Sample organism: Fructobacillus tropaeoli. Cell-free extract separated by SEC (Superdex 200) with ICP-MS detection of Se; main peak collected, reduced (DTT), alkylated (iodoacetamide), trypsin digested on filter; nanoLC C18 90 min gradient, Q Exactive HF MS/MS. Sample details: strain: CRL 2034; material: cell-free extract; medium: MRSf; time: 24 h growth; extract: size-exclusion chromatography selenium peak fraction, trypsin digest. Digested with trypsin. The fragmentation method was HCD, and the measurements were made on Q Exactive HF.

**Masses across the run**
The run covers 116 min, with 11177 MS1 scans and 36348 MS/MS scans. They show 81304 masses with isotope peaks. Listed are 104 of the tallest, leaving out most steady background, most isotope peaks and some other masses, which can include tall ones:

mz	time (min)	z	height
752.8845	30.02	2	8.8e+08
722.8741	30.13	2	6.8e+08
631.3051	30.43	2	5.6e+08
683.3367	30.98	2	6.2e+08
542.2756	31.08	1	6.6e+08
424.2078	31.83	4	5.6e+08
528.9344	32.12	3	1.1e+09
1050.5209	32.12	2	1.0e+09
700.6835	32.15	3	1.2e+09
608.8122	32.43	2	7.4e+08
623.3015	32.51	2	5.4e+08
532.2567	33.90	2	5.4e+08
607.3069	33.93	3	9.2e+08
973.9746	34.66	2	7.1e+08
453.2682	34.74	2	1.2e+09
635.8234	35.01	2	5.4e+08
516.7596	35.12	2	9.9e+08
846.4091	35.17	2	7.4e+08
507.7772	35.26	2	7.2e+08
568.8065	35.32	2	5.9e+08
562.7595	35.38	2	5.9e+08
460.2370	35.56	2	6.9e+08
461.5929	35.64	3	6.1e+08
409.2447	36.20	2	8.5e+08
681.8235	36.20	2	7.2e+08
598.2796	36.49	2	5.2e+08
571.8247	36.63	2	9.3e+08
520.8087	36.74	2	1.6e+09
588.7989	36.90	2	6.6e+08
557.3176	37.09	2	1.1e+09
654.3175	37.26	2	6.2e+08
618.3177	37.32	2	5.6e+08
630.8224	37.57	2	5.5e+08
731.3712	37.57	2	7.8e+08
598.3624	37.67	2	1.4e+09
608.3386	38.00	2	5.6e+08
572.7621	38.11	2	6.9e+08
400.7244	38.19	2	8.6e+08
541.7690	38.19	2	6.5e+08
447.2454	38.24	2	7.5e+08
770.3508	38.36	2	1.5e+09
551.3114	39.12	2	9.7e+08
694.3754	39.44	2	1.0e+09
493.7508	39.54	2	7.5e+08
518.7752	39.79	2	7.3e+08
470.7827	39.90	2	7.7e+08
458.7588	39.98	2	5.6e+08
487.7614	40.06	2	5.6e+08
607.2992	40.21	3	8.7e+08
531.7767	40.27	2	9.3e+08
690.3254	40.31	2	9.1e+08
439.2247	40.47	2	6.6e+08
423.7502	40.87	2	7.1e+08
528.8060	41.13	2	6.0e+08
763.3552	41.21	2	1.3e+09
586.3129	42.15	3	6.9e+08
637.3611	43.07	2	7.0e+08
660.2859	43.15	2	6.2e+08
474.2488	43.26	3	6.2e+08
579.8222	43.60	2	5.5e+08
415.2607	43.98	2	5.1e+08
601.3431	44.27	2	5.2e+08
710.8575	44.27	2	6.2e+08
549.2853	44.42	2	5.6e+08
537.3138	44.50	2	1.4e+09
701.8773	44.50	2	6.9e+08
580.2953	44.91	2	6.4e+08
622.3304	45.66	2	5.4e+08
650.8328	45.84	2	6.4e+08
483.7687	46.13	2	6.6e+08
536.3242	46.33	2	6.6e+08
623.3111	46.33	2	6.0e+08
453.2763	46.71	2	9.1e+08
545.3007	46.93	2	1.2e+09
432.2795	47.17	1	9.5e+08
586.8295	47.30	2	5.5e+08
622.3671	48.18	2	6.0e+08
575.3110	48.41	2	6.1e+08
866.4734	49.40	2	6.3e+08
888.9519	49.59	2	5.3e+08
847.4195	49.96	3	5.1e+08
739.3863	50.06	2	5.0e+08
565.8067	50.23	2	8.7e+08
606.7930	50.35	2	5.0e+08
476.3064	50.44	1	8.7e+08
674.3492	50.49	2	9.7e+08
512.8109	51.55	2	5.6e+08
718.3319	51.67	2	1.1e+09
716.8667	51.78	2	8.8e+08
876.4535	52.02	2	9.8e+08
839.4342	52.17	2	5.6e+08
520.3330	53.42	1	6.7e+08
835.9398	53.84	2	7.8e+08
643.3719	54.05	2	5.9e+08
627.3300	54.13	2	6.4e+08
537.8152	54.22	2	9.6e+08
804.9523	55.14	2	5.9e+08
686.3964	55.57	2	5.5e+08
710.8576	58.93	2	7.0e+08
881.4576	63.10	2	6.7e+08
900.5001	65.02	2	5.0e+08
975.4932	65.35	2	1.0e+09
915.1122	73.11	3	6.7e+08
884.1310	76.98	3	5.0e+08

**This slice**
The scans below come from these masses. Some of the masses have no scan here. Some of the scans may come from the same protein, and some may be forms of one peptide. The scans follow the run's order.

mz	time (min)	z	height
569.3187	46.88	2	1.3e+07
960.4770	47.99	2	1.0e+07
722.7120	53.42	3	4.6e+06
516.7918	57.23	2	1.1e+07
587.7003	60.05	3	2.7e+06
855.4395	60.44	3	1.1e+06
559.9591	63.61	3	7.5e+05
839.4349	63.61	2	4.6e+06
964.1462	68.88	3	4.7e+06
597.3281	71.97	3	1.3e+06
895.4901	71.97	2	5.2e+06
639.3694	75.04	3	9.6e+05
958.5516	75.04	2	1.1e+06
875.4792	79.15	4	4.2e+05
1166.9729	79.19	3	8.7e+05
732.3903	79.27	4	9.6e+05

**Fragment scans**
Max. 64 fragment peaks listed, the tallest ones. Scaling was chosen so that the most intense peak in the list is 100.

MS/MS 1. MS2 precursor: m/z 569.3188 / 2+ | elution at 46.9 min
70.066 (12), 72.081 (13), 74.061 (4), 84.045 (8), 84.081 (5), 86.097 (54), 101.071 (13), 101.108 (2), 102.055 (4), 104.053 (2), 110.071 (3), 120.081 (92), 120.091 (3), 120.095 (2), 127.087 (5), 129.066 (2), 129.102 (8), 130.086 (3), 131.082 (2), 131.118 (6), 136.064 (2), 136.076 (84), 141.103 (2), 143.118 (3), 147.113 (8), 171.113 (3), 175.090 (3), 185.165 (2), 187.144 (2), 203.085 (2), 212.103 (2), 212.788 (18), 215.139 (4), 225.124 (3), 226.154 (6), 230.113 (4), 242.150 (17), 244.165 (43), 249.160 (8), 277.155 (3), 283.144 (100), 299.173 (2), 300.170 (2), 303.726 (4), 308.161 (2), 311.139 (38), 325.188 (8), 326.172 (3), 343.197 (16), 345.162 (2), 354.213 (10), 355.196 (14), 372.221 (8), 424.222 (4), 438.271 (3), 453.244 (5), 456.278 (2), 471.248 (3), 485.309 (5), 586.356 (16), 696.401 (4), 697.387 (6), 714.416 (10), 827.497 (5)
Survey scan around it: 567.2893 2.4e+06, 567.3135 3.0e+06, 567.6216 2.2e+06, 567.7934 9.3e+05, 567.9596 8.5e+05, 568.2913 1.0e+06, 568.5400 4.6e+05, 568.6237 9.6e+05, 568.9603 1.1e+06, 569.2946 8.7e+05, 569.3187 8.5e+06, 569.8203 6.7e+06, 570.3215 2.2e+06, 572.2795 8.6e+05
ID: FYLQTIQPK (secure)
Labelled peaks:
70.066 12 P immonium
72.081 13 unknown
74.061 4 T immonium
84.045 8 Q-NH3 immonium
84.081 5 K-NH3 immonium
86.097 54 L/I immonium
101.071 13 Q immonium
101.108 2 K immonium
102.055 4 unknown
104.053 2 unknown
110.071 3 unknown
120.081 92 F immonium
120.091 3 unknown
120.095 2 unknown
127.087 5 unknown
129.066 2 unknown
129.102 8 y1-H2O+
130.086 3 y1-NH3+
131.082 2 unknown
131.118 6 unknown
136.064 2 unknown
136.076 84 Y immonium
141.103 2 unknown
143.118 3 unknown
147.113 8 y1+
171.113 3 unknown
175.090 3 unknown
185.165 2 unknown
187.144 2 internal TI-CO
203.085 2 unknown
212.103 2 internal QT-H2O
212.788 18 unknown
215.139 4 internal TI
225.124 3 unknown
226.154 6 y2-H2O+
230.113 4 internal QT
242.150 17 internal LQ
244.165 43 y2+
249.160 8 internal YL-CO
277.155 3 internal YL
283.144 100 a2+
299.173 2 unknown
300.170 2 unknown
303.726 4 unknown
308.161 2 unknown
311.139 38 b2+
325.188 8 internal LQT-H2O
326.172 3 unknown
343.197 16 internal LQT
345.162 2 unknown
354.213 10 y3-H2O+
355.196 14 y3-NH3+
372.221 8 y3+
424.222 4 b3+
438.271 3 unknown
453.244 5 unknown
456.278 2 internal LQTI
471.248 3 unknown
485.309 5 y4+
586.356 16 y5+
696.401 4 y6-H2O+
697.387 6 y6-NH3+
714.416 10 y6+
827.497 5 y7+

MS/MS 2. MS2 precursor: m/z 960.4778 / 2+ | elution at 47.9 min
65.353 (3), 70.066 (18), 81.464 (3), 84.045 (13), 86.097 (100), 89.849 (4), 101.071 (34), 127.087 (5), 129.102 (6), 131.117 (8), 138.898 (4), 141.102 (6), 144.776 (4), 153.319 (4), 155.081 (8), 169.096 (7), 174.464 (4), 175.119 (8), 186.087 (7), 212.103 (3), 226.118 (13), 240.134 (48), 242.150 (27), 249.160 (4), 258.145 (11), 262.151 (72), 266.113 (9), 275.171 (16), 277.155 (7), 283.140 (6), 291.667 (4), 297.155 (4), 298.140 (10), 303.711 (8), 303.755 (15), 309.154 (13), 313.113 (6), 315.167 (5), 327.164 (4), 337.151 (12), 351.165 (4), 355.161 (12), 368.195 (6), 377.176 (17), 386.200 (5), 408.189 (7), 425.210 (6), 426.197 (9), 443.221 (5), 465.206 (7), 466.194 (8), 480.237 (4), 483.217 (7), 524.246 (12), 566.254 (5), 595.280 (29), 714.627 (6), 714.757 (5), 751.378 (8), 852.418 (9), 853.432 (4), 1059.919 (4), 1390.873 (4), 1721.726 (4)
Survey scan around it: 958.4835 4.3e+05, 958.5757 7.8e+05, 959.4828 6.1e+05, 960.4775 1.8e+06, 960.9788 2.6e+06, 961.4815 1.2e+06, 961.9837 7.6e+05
ID: GSLQGPAEQTVTGVAFDSR (secure)
Labelled peaks:
65.353 3 unknown
70.066 18 P immonium
81.464 3 unknown
84.045 13 E-H2O immonium
86.097 100 L/I immonium
89.849 4 unknown
101.071 34 Q immonium
127.087 5 internal GP-CO
129.102 6 unknown
131.117 8 unknown
138.898 4 unknown
141.102 6 internal PA-CO
144.776 4 unknown
153.319 4 unknown
155.081 8 internal GP
169.096 7 internal PA
174.464 4 unknown
175.119 8 y1+
186.087 7 internal QG
212.103 3 unknown
226.118 13 internal GPA
240.134 48 b3-H2O+
242.150 27 internal LQ
249.160 4 unknown
258.145 11 b3+
262.151 72 y2+
266.113 9 unknown
275.171 16 unknown
277.155 7 unknown
283.140 6 internal QGP
291.667 4 unknown
297.155 4 unknown
298.140 10 internal PAE
303.711 8 unknown
303.755 15 unknown
309.154 13 unknown
313.113 6 unknown
315.167 5 unknown
327.164 4 unknown
337.151 12 unknown
351.165 4 unknown
355.161 12 internal GPAE
368.195 6 b4-H2O+
377.176 17 y3+
386.200 5 b4+
408.189 7 unknown
425.210 6 b5-H2O+
426.197 9 b5-NH3+
443.221 5 b5+
465.206 7 unknown
466.194 8 unknown
480.237 4 unknown
483.217 7 unknown
524.246 12 y4+
566.254 5 unknown
595.280 29 y5+
714.627 6 unknown
714.757 5 unknown
751.378 8 y7+
852.418 9 y8+
853.432 4 unknown
1059.919 4 unknown
1390.873 4 unknown
1721.726 4 unknown

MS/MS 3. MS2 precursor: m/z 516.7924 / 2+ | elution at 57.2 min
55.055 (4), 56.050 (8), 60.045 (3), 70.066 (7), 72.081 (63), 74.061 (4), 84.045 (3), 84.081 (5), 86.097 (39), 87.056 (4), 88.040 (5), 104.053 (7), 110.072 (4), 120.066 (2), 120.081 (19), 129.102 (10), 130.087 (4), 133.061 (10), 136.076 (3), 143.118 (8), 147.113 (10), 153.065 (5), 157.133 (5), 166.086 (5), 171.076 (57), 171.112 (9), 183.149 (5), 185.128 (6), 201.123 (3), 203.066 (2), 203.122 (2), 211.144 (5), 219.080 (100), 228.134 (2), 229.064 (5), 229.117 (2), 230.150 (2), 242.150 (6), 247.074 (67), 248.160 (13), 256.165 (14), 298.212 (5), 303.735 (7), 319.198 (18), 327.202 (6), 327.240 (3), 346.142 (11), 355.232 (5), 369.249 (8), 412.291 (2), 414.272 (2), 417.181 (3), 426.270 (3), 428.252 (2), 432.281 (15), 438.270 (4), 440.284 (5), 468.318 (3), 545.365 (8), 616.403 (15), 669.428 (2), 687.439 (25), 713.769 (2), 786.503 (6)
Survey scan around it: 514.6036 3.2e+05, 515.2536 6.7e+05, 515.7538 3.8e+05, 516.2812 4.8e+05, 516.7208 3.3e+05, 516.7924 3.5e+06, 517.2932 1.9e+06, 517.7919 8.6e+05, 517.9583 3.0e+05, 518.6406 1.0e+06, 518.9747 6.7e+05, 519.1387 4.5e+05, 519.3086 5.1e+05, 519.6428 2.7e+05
ID: DMVAAILATK (secure)
Labelled peaks:
55.055 4 unknown
56.050 8 unknown
60.045 3 unknown
70.066 7 unknown
72.081 63 V immonium
74.061 4 T immonium
84.045 3 unknown
84.081 5 K-NH3 immonium
86.097 39 L/I immonium
87.056 4 unknown
88.040 5 a1+
104.053 7 M immonium
110.072 4 unknown
120.066 2 unknown
120.081 19 unknown
129.102 10 y1-H2O+
130.087 4 y1-NH3+
133.061 10 unknown
136.076 3 unknown
143.118 8 internal VA-CO
147.113 10 y1+
153.065 5 unknown
157.133 5 internal AI-CO
166.086 5 unknown
171.076 57 unknown
171.112 9 internal VA
183.149 5 unknown
185.128 6 internal AI
201.123 3 unknown
203.066 2 unknown
203.122 2 unknown
211.144 5 unknown
219.080 100 a2+
228.134 2 unknown
229.064 5 b2-H2O+
229.117 2 unknown
230.150 2 y2-H2O+
242.150 6 internal VAA
247.074 67 b2+
248.160 13 y2+
256.165 14 internal AAI
298.212 5 internal AIL
303.735 7 unknown
319.198 18 y3+
327.202 6 unknown
327.240 3 unknown
346.142 11 b3+
355.232 5 internal VAAI
369.249 8 internal AAIL
412.291 2 unknown
414.272 2 y4-H2O+
417.181 3 b4+
426.270 3 unknown
428.252 2 unknown
432.281 15 y4+
438.270 4 unknown
440.284 5 unknown
468.318 3 unknown
545.365 8 y5+
616.403 15 y6+
669.428 2 y7-H2O+
687.439 25 y7+
713.769 2 unknown
786.503 6 y8+

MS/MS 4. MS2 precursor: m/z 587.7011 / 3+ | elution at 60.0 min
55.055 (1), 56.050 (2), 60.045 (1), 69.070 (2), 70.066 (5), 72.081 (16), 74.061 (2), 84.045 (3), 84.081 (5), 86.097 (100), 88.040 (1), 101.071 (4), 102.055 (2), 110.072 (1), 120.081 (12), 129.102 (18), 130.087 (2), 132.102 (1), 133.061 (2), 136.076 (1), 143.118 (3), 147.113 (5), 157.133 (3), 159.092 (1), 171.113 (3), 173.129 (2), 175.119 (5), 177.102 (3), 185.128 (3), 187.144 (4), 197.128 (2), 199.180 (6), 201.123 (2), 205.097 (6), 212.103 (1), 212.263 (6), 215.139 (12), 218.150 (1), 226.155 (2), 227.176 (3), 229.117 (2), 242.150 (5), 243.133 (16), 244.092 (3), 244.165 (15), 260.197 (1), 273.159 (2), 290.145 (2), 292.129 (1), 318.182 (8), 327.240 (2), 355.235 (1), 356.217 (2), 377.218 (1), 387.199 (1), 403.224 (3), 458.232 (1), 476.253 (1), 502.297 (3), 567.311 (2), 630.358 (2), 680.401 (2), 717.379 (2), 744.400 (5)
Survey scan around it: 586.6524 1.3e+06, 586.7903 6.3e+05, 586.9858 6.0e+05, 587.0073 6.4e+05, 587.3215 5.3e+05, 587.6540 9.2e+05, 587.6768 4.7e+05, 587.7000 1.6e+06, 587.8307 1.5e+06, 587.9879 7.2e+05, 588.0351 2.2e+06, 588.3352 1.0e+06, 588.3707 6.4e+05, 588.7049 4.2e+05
ID: unidentified

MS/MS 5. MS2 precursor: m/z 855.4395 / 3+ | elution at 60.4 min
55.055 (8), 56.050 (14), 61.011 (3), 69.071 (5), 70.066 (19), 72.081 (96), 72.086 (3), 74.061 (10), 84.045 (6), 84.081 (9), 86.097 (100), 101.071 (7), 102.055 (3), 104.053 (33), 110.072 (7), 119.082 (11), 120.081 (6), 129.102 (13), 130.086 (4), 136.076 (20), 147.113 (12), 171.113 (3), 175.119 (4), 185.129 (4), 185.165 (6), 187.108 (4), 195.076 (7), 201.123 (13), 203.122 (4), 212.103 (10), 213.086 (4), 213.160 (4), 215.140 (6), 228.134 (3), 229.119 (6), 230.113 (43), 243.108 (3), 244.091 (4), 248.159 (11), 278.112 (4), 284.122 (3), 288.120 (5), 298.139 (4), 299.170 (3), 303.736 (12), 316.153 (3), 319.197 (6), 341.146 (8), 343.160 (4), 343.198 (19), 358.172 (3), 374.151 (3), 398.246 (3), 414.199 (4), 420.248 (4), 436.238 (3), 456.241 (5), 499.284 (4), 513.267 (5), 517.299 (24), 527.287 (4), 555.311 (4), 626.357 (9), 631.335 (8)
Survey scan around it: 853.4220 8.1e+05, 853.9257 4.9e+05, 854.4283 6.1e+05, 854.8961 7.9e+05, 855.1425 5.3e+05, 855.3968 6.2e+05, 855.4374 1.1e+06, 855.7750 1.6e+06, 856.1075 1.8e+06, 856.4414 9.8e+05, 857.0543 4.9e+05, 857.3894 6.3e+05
ID: TQLLTAANGAMVISDVYNANPTATK (probable)
Labelled peaks:
55.055 8 unknown
56.050 14 unknown
61.011 3 unknown
69.071 5 unknown
70.066 19 P immonium
72.081 96 V immonium
72.086 3 unknown
74.061 10 y1++
84.045 6 Q-NH3 immonium
84.081 9 K-NH3 immonium
86.097 100 L/I immonium
101.071 7 Q immonium
102.055 3 unknown
104.053 33 M immonium
110.072 7 unknown
119.082 11 unknown
120.081 6 unknown
129.102 13 y1-H2O+
130.086 4 y1-NH3+
136.076 20 Y immonium
147.113 12 y1+
171.113 3 unknown
175.119 4 unknown
185.129 4 unknown
185.165 6 internal VI-CO
187.108 4 unknown
195.076 7 unknown
201.123 13 internal IS
203.122 4 unknown
212.103 10 b2-H2O+
213.086 4 b2-NH3+
213.160 4 internal VI
215.140 6 internal LT
228.134 3 unknown
229.119 6 unknown
230.113 43 b2+
243.108 3 internal ANG
244.091 4 unknown
248.159 11 y2+
278.112 4 internal YN
284.122 3 unknown
288.120 5 unknown
298.139 4 internal ISD-H2O
299.170 3 unknown
303.736 12 unknown
316.153 3 internal ISD
319.197 6 y3+
341.146 8 unknown
343.160 4 unknown
343.198 19 b3+
358.172 3 internal TAAN
374.151 3 internal NGAM
398.246 3 unknown
414.199 4 unknown
420.248 4 y4+
436.238 3 unknown
456.241 5 unknown
499.284 4 y5-H2O+
513.267 5 unknown
517.299 24 y5+
527.287 4 unknown
555.311 4 unknown
626.357 9 unknown
631.335 8 y6+

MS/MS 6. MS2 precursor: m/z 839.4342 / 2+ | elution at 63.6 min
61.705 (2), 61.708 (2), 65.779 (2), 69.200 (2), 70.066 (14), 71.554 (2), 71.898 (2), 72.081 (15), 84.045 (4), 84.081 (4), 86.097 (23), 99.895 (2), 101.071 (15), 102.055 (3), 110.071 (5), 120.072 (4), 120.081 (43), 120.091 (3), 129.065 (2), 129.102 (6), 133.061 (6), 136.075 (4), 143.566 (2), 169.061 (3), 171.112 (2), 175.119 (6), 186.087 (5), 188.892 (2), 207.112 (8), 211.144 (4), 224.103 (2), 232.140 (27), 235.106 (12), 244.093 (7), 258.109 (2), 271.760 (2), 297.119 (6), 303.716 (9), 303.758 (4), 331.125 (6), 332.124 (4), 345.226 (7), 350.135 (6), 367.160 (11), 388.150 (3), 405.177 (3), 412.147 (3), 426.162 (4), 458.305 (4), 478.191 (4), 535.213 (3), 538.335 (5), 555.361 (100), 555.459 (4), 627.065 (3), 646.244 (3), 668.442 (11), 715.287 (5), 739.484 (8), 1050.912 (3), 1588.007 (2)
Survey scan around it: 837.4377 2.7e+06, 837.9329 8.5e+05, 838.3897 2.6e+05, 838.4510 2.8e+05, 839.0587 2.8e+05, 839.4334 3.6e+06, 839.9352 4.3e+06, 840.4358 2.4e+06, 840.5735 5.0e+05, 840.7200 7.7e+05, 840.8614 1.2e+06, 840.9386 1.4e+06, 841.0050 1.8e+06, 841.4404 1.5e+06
ID: FSDQGQEFAIPLLGR (secure)
Labelled peaks:
61.705 2 unknown
61.708 2 unknown
65.779 2 unknown
69.200 2 unknown
70.066 14 P immonium
71.554 2 unknown
71.898 2 unknown
72.081 15 unknown
84.045 4 E-H2O immonium
84.081 4 unknown
86.097 23 L/I immonium
99.895 2 unknown
101.071 15 Q immonium
102.055 3 E immonium
110.071 5 unknown
120.072 4 unknown
120.081 43 F immonium
120.091 3 unknown
129.065 2 unknown
129.102 6 unknown
133.061 6 unknown
136.075 4 unknown
143.566 2 unknown
169.061 3 unknown
171.112 2 internal LG
175.119 6 y1+
186.087 5 internal QG
188.892 2 unknown
207.112 8 a2+
211.144 4 internal IP
224.103 2 unknown
232.140 27 y2+
235.106 12 b2+
244.093 7 internal DQ
258.109 2 internal QE
271.760 2 unknown
297.119 6 unknown
303.716 9 unknown
303.758 4 unknown
331.125 6 internal SDQ
332.124 4 b3-H2O+
345.226 7 y3+
350.135 6 b3+
367.160 11 unknown
388.150 3 unknown
405.177 3 internal QEF
412.147 3 unknown
426.162 4 unknown
458.305 4 y4+
478.191 4 b4+
535.213 3 b5+
538.335 5 y5-NH3+
555.361 100 y5+
555.459 4 unknown
627.065 3 unknown
646.244 3 b6-NH3+
668.442 11 y6+
715.287 5 unknown
739.484 8 y7+
1050.912 3 unknown
1588.007 2 unknown

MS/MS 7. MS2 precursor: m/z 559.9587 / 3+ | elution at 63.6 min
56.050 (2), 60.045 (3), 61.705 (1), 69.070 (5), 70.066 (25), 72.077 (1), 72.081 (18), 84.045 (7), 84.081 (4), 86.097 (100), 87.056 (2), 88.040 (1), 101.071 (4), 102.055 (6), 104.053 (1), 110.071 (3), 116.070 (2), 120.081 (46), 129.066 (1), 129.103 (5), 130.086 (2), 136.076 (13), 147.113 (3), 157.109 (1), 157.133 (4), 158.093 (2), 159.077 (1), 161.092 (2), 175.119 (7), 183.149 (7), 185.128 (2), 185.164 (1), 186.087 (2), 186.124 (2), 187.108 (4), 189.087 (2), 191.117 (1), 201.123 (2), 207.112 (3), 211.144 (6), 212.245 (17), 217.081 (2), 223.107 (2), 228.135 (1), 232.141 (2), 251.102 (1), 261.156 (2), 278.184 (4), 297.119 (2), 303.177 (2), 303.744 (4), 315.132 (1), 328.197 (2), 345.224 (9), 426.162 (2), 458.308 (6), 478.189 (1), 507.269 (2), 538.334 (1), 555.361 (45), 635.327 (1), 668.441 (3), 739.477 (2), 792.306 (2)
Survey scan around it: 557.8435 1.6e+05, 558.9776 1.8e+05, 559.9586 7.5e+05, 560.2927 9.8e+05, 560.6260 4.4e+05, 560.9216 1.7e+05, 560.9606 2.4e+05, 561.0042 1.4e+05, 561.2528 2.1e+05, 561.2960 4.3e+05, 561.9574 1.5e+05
The same neutral mass as scan 6, at another charge and at about the same time. Shared peaks include scan 6's b4+, y1+, y2+, y3+, y4+, y5+, y6+ and y7+.
ID: FSDQGQEFAIPLLGR (secure)
Labelled peaks:
56.050 2 unknown
60.045 3 S immonium
61.705 1 unknown
69.070 5 unknown
70.066 25 P immonium
72.077 1 unknown
72.081 18 unknown
84.045 7 E-H2O immonium
84.081 4 unknown
86.097 100 L/I immonium
87.056 2 unknown
88.040 1 D immonium
101.071 4 Q immonium
102.055 6 E immonium
104.053 1 unknown
110.071 3 unknown
116.070 2 unknown
120.081 46 F immonium
129.066 1 unknown
129.103 5 unknown
130.086 2 unknown
136.076 13 unknown
147.113 3 unknown
157.109 1 y1-H2O+
157.133 4 internal AI-CO
158.093 2 y1-NH3+
159.077 1 unknown
161.092 2 unknown
175.119 7 y1+
183.149 7 internal IP-CO
185.128 2 internal AI
185.164 1 unknown
186.087 2 internal QG
186.124 2 unknown
187.108 4 unknown
189.087 2 unknown
191.117 1 unknown
201.123 2 unknown
207.112 3 a2+
211.144 6 internal IP
212.245 17 unknown
217.081 2 unknown
223.107 2 unknown
228.135 1 unknown
232.141 2 y2+
251.102 1 unknown
261.156 2 unknown
278.184 4 y5++
297.119 2 internal GQE-H2O
303.177 2 unknown
303.744 4 unknown
315.132 1 internal GQE
328.197 2 y3-NH3+
345.224 9 y3+
426.162 2 unknown
458.308 6 y4+
478.189 1 b4+
507.269 2 unknown
538.334 1 y5-NH3+
555.361 45 y5+
635.327 1 unknown
668.441 3 y6+
739.477 2 y7+
792.306 2 b7+

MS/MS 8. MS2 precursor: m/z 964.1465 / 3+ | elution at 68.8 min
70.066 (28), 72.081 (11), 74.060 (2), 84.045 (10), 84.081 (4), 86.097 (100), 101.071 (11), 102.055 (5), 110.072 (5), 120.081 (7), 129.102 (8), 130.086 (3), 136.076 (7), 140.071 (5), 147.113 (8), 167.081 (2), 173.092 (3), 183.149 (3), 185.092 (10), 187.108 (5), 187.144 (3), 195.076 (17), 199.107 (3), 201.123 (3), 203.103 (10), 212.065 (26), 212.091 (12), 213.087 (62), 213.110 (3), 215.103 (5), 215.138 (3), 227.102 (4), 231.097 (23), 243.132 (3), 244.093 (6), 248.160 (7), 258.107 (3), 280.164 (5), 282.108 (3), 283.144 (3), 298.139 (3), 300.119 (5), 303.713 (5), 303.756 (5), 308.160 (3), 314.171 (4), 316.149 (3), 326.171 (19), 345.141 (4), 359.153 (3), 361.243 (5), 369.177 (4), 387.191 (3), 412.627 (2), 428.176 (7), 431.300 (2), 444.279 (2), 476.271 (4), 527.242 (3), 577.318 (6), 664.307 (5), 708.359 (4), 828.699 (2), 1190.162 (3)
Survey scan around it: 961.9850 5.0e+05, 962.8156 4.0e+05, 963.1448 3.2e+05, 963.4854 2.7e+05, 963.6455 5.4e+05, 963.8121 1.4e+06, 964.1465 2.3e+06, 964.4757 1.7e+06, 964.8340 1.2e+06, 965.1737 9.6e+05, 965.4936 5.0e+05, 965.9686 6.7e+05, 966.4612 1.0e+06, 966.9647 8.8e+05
ID: ETLPSDQVHLYQTDQLEALMTDLTK at M+1 (probable)
Labelled peaks:
70.066 28 P immonium
72.081 11 V immonium
74.060 2 y1++
84.045 10 E-H2O immonium
84.081 4 K-NH3 immonium
86.097 100 L/I immonium
101.071 11 Q immonium
102.055 5 a1+
110.072 5 H immonium
120.081 7 unknown
129.102 8 y1-H2O+
130.086 3 y1-NH3+
136.076 7 Y immonium
140.071 5 unknown
147.113 8 y1+
167.081 2 internal PS-H2O
173.092 3 unknown
183.149 3 unknown
185.092 10 internal PS
187.108 5 unknown
187.144 3 internal TL-CO
195.076 17 unknown
199.107 3 unknown
201.123 3 unknown
203.103 10 a2+
212.065 26 unknown
212.091 12 unknown
213.087 62 b2-H2O+
213.110 3 unknown
215.103 5 unknown
215.138 3 internal TL
227.102 4 unknown
231.097 23 b2+
243.132 3 internal LE
244.093 6 internal DQ
248.160 7 y2+
258.107 3 unknown
280.164 5 unknown
282.108 3 internal PSD-H2O
283.144 3 unknown
298.139 3 unknown
300.119 5 internal PSD
303.713 5 unknown
303.756 5 unknown
308.160 3 unknown
314.171 4 internal LEA
316.149 3 unknown
326.171 19 b3-H2O+
345.141 4 internal QTD
359.153 3 unknown
361.243 5 y3+
369.177 4 unknown
387.191 3 unknown
412.627 2 unknown
428.176 7 internal PSDQ
431.300 2 unknown
444.279 2 unknown
476.271 4 y4+
527.242 3 internal PSDQV
577.318 6 y5+
664.307 5 internal PSDQVH
708.359 4 y6+
828.699 2 unknown
1190.162 3 unknown

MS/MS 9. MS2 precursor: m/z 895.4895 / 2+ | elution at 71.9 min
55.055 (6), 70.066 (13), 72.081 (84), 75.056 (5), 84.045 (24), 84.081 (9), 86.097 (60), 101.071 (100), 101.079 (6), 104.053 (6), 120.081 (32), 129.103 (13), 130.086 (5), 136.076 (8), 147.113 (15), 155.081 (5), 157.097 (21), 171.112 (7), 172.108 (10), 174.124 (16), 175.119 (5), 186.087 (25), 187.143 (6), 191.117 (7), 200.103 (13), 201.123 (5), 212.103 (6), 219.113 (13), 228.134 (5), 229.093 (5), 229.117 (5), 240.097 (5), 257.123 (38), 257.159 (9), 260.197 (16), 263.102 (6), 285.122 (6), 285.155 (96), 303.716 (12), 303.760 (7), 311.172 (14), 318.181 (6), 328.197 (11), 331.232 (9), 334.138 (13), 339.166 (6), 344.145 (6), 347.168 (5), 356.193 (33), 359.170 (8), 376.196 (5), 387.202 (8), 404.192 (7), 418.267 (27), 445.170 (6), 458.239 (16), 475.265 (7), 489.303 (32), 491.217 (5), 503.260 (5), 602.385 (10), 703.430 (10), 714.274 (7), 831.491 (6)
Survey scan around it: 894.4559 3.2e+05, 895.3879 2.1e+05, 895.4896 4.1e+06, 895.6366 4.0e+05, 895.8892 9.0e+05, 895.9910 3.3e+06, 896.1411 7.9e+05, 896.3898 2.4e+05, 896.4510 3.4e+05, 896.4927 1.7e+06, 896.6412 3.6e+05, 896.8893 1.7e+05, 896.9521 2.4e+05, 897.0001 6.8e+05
ID: VGQAFDLDLQTIASALK (secure)
Labelled peaks:
55.055 6 unknown
70.066 13 unknown
72.081 84 V immonium
75.056 5 unknown
84.045 24 Q-NH3 immonium
84.081 9 K-NH3 immonium
86.097 60 L/I immonium
101.071 100 Q immonium
101.079 6 unknown
104.053 6 unknown
120.081 32 F immonium
129.103 13 a2+
130.086 5 y1-NH3+
136.076 8 unknown
147.113 15 y1+
155.081 5 unknown
157.097 21 b2+
171.112 7 unknown
172.108 10 internal QA-CO
174.124 16 unknown
175.119 5 unknown
186.087 25 internal GQ
187.143 6 unknown
191.117 7 internal AF-CO
200.103 13 internal QA
201.123 5 internal DL-CO
212.103 6 unknown
219.113 13 internal AF
228.134 5 unknown
229.093 5 unknown
229.117 5 internal DL
240.097 5 unknown
257.123 38 internal GQA
257.159 9 a3+
260.197 16 y2+
263.102 6 internal FD
285.122 6 unknown
285.155 96 b3+
303.716 12 unknown
303.760 7 unknown
311.172 14 unknown
318.181 6 unknown
328.197 11 a4+
331.232 9 y3+
334.138 13 internal AFD
339.166 6 b4-NH3+
344.145 6 internal DLD
347.168 5 internal QAF
356.193 33 b4+
359.170 8 unknown
376.196 5 unknown
387.202 8 unknown
404.192 7 internal GQAF
418.267 27 y4+
445.170 6 unknown
458.239 16 unknown
475.265 7 a5+
489.303 32 y5+
491.217 5 unknown
503.260 5 b5+
602.385 10 y6+
703.430 10 y7+
714.274 7 unknown
831.491 6 y8+

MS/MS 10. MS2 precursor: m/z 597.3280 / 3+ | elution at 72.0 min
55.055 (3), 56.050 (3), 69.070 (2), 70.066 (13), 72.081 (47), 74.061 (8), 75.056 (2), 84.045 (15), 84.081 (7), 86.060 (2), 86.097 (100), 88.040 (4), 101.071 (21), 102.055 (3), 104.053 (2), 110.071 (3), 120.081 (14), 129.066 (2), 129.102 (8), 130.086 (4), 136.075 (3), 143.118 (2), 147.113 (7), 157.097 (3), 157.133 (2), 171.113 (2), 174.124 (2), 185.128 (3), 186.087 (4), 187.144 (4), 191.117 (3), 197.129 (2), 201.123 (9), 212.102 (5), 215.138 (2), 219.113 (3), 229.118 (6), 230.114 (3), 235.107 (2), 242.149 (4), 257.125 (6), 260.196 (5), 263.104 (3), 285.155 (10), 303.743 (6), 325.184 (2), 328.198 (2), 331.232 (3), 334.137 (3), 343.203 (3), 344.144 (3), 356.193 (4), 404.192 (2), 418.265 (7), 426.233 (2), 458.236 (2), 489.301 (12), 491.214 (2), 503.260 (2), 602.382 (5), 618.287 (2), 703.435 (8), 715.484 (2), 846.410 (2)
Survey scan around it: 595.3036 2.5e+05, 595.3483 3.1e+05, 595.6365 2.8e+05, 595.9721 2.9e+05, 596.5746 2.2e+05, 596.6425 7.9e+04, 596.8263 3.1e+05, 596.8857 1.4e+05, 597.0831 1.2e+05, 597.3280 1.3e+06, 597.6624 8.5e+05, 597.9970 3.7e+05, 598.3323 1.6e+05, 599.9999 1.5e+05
The same neutral mass as scan 9, at another charge and at about the same time. The peaks in common include scan 9's b5+, y1+, y2+, y3+, y4+, y5+, y6+ and y7+.
ID: VGQAFDLDLQTIASALK (secure)
Labelled peaks:
55.055 3 unknown
56.050 3 unknown
69.070 2 unknown
70.066 13 unknown
72.081 47 V immonium
74.061 8 y1++
75.056 2 unknown
84.045 15 Q-NH3 immonium
84.081 7 K-NH3 immonium
86.060 2 unknown
86.097 100 L/I immonium
88.040 4 D immonium
101.071 21 Q immonium
102.055 3 unknown
104.053 2 unknown
110.071 3 unknown
120.081 14 F immonium
129.066 2 unknown
129.102 8 a2+
130.086 4 y1-NH3+
136.075 3 unknown
143.118 2 unknown
147.113 7 y1+
157.097 3 b2+
157.133 2 internal IA-CO
171.113 2 unknown
174.124 2 unknown
185.128 3 internal IA
186.087 4 internal GQ
187.144 4 internal TI-CO
191.117 3 internal AF-CO
197.129 2 internal TI-H2O
201.123 9 y4-NH3++
212.102 5 internal QT-H2O
215.138 2 internal TI
219.113 3 internal AF
229.118 6 internal DL
230.114 3 internal QT
235.107 2 internal FD-CO
242.149 4 internal LQ
257.125 6 internal GQA
260.196 5 y2+
263.104 3 internal FD
285.155 10 b3+
303.743 6 unknown
325.184 2 unknown
328.198 2 a4+
331.232 3 y3+
334.137 3 internal AFD
343.203 3 unknown
344.144 3 internal DLD
356.193 4 b4+
404.192 2 internal GQAF
418.265 7 y4+
426.233 2 unknown
458.236 2 unknown
489.301 12 y5+
491.214 2 internal FDLD
503.260 2 b5+
602.382 5 y6+
618.287 2 b6+
703.435 8 y7+
715.484 2 unknown
846.410 2 unknown

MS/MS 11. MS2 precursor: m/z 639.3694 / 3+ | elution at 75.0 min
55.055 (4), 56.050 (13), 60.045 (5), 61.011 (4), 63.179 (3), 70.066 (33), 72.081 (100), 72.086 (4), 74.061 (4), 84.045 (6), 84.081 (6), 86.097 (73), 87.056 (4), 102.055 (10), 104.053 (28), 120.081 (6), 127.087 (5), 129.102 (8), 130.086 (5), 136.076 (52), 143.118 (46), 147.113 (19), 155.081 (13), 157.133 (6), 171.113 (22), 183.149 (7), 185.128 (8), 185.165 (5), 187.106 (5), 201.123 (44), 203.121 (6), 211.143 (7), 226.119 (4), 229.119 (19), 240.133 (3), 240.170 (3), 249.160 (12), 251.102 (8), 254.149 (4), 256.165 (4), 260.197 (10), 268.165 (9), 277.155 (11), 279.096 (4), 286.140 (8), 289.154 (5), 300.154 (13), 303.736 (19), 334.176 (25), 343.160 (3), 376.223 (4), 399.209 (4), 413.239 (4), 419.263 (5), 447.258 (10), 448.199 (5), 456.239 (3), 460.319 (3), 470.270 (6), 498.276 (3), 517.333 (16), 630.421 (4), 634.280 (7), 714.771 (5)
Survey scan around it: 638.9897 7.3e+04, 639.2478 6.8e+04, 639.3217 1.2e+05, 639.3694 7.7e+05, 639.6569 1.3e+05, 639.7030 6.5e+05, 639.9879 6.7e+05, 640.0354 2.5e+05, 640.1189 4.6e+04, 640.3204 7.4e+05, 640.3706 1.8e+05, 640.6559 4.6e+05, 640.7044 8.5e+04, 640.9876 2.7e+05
ID: AVYLVGPLMVENLGTVLK (probable)
Labelled peaks:
55.055 4 unknown
56.050 13 unknown
60.045 5 unknown
61.011 4 unknown
63.179 3 unknown
70.066 33 P immonium
72.081 100 V immonium
72.086 4 unknown
74.061 4 y1++
84.045 6 E-H2O immonium
84.081 6 K-NH3 immonium
86.097 73 L/I immonium
87.056 4 N immonium
102.055 10 E immonium
104.053 28 M immonium
120.081 6 unknown
127.087 5 internal GP-CO
129.102 8 y1-H2O+
130.086 5 y1-NH3+
136.076 52 Y immonium
143.118 46 a2+
147.113 19 y1+
155.081 13 internal GP
157.133 6 unknown
171.113 22 b2+
183.149 7 internal PL-CO
185.128 8 unknown
185.165 5 unknown
187.106 5 unknown
201.123 44 internal TV
203.121 6 unknown
211.143 7 internal PL
226.119 4 unknown
229.119 19 internal VE
240.133 3 unknown
240.170 3 unknown
249.160 12 internal YL-CO
251.102 8 unknown
254.149 4 internal VGP
256.165 4 unknown
260.197 10 y2+
268.165 9 internal GPL
277.155 11 internal YL
279.096 4 unknown
286.140 8 unknown
289.154 5 unknown
300.154 13 unknown
303.736 19 unknown
334.176 25 b3+
343.160 3 internal VEN
376.223 4 internal VYL
399.209 4 unknown
413.239 4 unknown
419.263 5 a4+
447.258 10 b4+
448.199 5 unknown
456.239 3 unknown
460.319 3 y4+
470.270 6 unknown
498.276 3 unknown
517.333 16 y5+
630.421 4 y6+
634.280 7 unknown
714.771 5 unknown

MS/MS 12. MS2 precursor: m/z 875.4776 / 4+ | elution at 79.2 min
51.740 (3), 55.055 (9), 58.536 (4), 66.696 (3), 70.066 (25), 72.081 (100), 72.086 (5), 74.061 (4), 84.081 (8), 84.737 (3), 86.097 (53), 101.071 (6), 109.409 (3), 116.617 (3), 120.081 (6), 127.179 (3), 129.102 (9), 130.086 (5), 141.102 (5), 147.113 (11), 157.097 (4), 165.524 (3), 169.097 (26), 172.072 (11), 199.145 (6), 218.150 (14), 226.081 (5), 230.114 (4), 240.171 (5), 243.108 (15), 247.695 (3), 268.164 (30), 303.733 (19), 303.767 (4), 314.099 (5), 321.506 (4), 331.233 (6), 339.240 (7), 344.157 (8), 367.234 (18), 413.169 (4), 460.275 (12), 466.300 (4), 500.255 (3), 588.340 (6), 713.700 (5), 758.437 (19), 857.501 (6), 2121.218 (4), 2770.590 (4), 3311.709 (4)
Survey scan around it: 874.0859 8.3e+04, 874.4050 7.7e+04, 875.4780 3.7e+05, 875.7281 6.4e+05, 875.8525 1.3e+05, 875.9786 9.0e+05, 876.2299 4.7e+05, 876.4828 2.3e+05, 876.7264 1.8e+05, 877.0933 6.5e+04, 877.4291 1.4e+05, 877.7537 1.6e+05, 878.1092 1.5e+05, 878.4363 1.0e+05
ID: NGATGVLAQTQHVIDGAVPAVVVDDTLVGLQELAK (probable)
Labelled peaks:
51.740 3 unknown
55.055 9 unknown
58.536 4 unknown
66.696 3 unknown
70.066 25 P immonium
72.081 100 V immonium
72.086 5 unknown
74.061 4 y1++
84.081 8 K-NH3 immonium
84.737 3 unknown
86.097 53 L/I immonium
101.071 6 Q immonium
109.409 3 unknown
116.617 3 unknown
120.081 6 unknown
127.179 3 unknown
129.102 9 y1-H2O+
130.086 5 y1-NH3+
141.102 5 internal PA-CO
147.113 11 y1+
157.097 4 internal GV
165.524 3 unknown
169.097 26 internal PA
172.072 11 b2+
199.145 6 internal VV
218.150 14 y2+
226.081 5 b3-NH3+
230.114 4 internal QT
240.171 5 unknown
243.108 15 b3+
247.695 3 unknown
268.164 30 internal AVP
303.733 19 unknown
303.767 4 unknown
314.099 5 unknown
321.506 4 unknown
331.233 6 y3+
339.240 7 unknown
344.157 8 b4+
367.234 18 internal VPAV
413.169 4 unknown
460.275 12 y4+
466.300 4 internal PAVVV
500.255 3 unknown
588.340 6 y5+
713.700 5 unknown
758.437 19 y7+
857.501 6 y8+
2121.218 4 unknown
2770.590 4 unknown
3311.709 4 unknown

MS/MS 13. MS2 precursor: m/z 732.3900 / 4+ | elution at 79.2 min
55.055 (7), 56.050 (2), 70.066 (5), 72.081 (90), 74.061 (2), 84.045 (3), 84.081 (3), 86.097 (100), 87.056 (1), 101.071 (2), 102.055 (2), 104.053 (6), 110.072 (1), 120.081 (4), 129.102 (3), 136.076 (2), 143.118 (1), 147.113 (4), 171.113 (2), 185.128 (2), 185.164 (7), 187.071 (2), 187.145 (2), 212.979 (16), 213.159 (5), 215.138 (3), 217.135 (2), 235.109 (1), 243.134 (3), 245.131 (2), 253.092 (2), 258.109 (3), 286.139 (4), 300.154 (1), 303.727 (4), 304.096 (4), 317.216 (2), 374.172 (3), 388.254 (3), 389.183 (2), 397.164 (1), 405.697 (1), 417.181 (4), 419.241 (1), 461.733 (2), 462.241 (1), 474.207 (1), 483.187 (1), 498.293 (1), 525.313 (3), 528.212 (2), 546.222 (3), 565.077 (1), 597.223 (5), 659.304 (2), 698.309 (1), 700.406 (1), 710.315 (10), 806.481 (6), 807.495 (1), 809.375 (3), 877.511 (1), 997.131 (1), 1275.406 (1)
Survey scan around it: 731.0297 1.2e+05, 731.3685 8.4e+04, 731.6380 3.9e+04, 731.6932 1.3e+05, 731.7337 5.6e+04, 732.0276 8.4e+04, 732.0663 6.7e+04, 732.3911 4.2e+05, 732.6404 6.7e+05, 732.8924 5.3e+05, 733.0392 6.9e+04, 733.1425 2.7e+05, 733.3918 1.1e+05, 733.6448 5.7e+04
ID: DHTENLVLVLGDMLELGEAAPALHAGLK (probable)
Labelled peaks:
55.055 7 unknown
56.050 2 unknown
70.066 5 P immonium
72.081 90 V immonium
74.061 2 y1++
84.045 3 E-H2O immonium
84.081 3 K-NH3 immonium
86.097 100 L/I immonium
87.056 1 N immonium
101.071 2 unknown
102.055 2 E immonium
104.053 6 M immonium
110.072 1 H immonium
120.081 4 unknown
129.102 3 y1-H2O+
136.076 2 unknown
143.118 1 internal LG-CO
147.113 4 y1+
171.113 2 internal LG
185.128 2 internal AL
185.164 7 internal LV-CO
187.071 2 internal GE
187.145 2 unknown
212.979 16 unknown
213.159 5 internal LV
215.138 3 internal LE-CO
217.135 2 internal ML-CO
235.109 1 unknown
243.134 3 internal LE
245.131 2 internal ML
253.092 2 b2+
258.109 3 internal GEA
286.139 4 internal LGD
300.154 1 internal ELG
303.727 4 unknown
304.096 4 internal GDM
317.216 2 y3+
374.172 3 internal MLE
388.254 3 y4+
389.183 2 unknown
397.164 1 unknown
405.697 1 unknown
417.181 4 internal LGDM
419.241 1 internal PALH
461.733 2 b8++
462.241 1 unknown
474.207 1 unknown
483.187 1 b4+
498.293 1 unknown
525.313 3 y5+
528.212 2 unknown
546.222 3 unknown
565.077 1 unknown
597.223 5 b5+
659.304 2 unknown
698.309 1 unknown
700.406 1 unknown
710.315 10 b6+
806.481 6 y8+
807.495 1 unknown
809.375 3 b7+
877.511 1 y9+
997.131 1 unknown
1275.406 1 unknown

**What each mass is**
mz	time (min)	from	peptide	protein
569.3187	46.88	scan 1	FYLQTIQPK	a variant or close relative of murF
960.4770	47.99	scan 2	GSLQGPAEQTVTGVAFDSR	murF
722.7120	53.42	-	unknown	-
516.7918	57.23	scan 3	DMVAAILATK	murF
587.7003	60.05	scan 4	unknown	-
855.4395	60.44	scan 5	TQLLTAANGAMVISDVYNANPTATK	murF
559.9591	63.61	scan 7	FSDQGQEFAIPLLGR	murF
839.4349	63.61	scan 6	FSDQGQEFAIPLLGR	murF
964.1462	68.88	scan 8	ETLPSDQVHLYQTDQLEALMTDLTK at M+1	murF
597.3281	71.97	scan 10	VGQAFDLDLQTIASALK	murF
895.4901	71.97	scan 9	VGQAFDLDLQTIASALK	murF
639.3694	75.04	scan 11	AVYLVGPLMVENLGTVLK	murF
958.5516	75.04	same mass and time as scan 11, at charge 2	AVYLVGPLMVENLGTVLK	murF
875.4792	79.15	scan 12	NGATGVLAQTQHVIDGAVPAVVVDDTLVGLQELAK	murF
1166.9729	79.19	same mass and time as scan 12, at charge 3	NGATGVLAQTQHVIDGAVPAVVVDDTLVGLQELAK	murF
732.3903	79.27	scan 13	DHTENLVLVLGDMLELGEAAPALHAGLK	murF

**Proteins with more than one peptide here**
- Scans 1, 2, 3, 5, 6, 7, 8, 9, 10, 11, 12 and 13: 10 peptides of UDP-N-acetylmuramoyl-tripeptide--D-alanyl-D-alanine ligase (murF, A0ABN9YU68) or of its close relatives.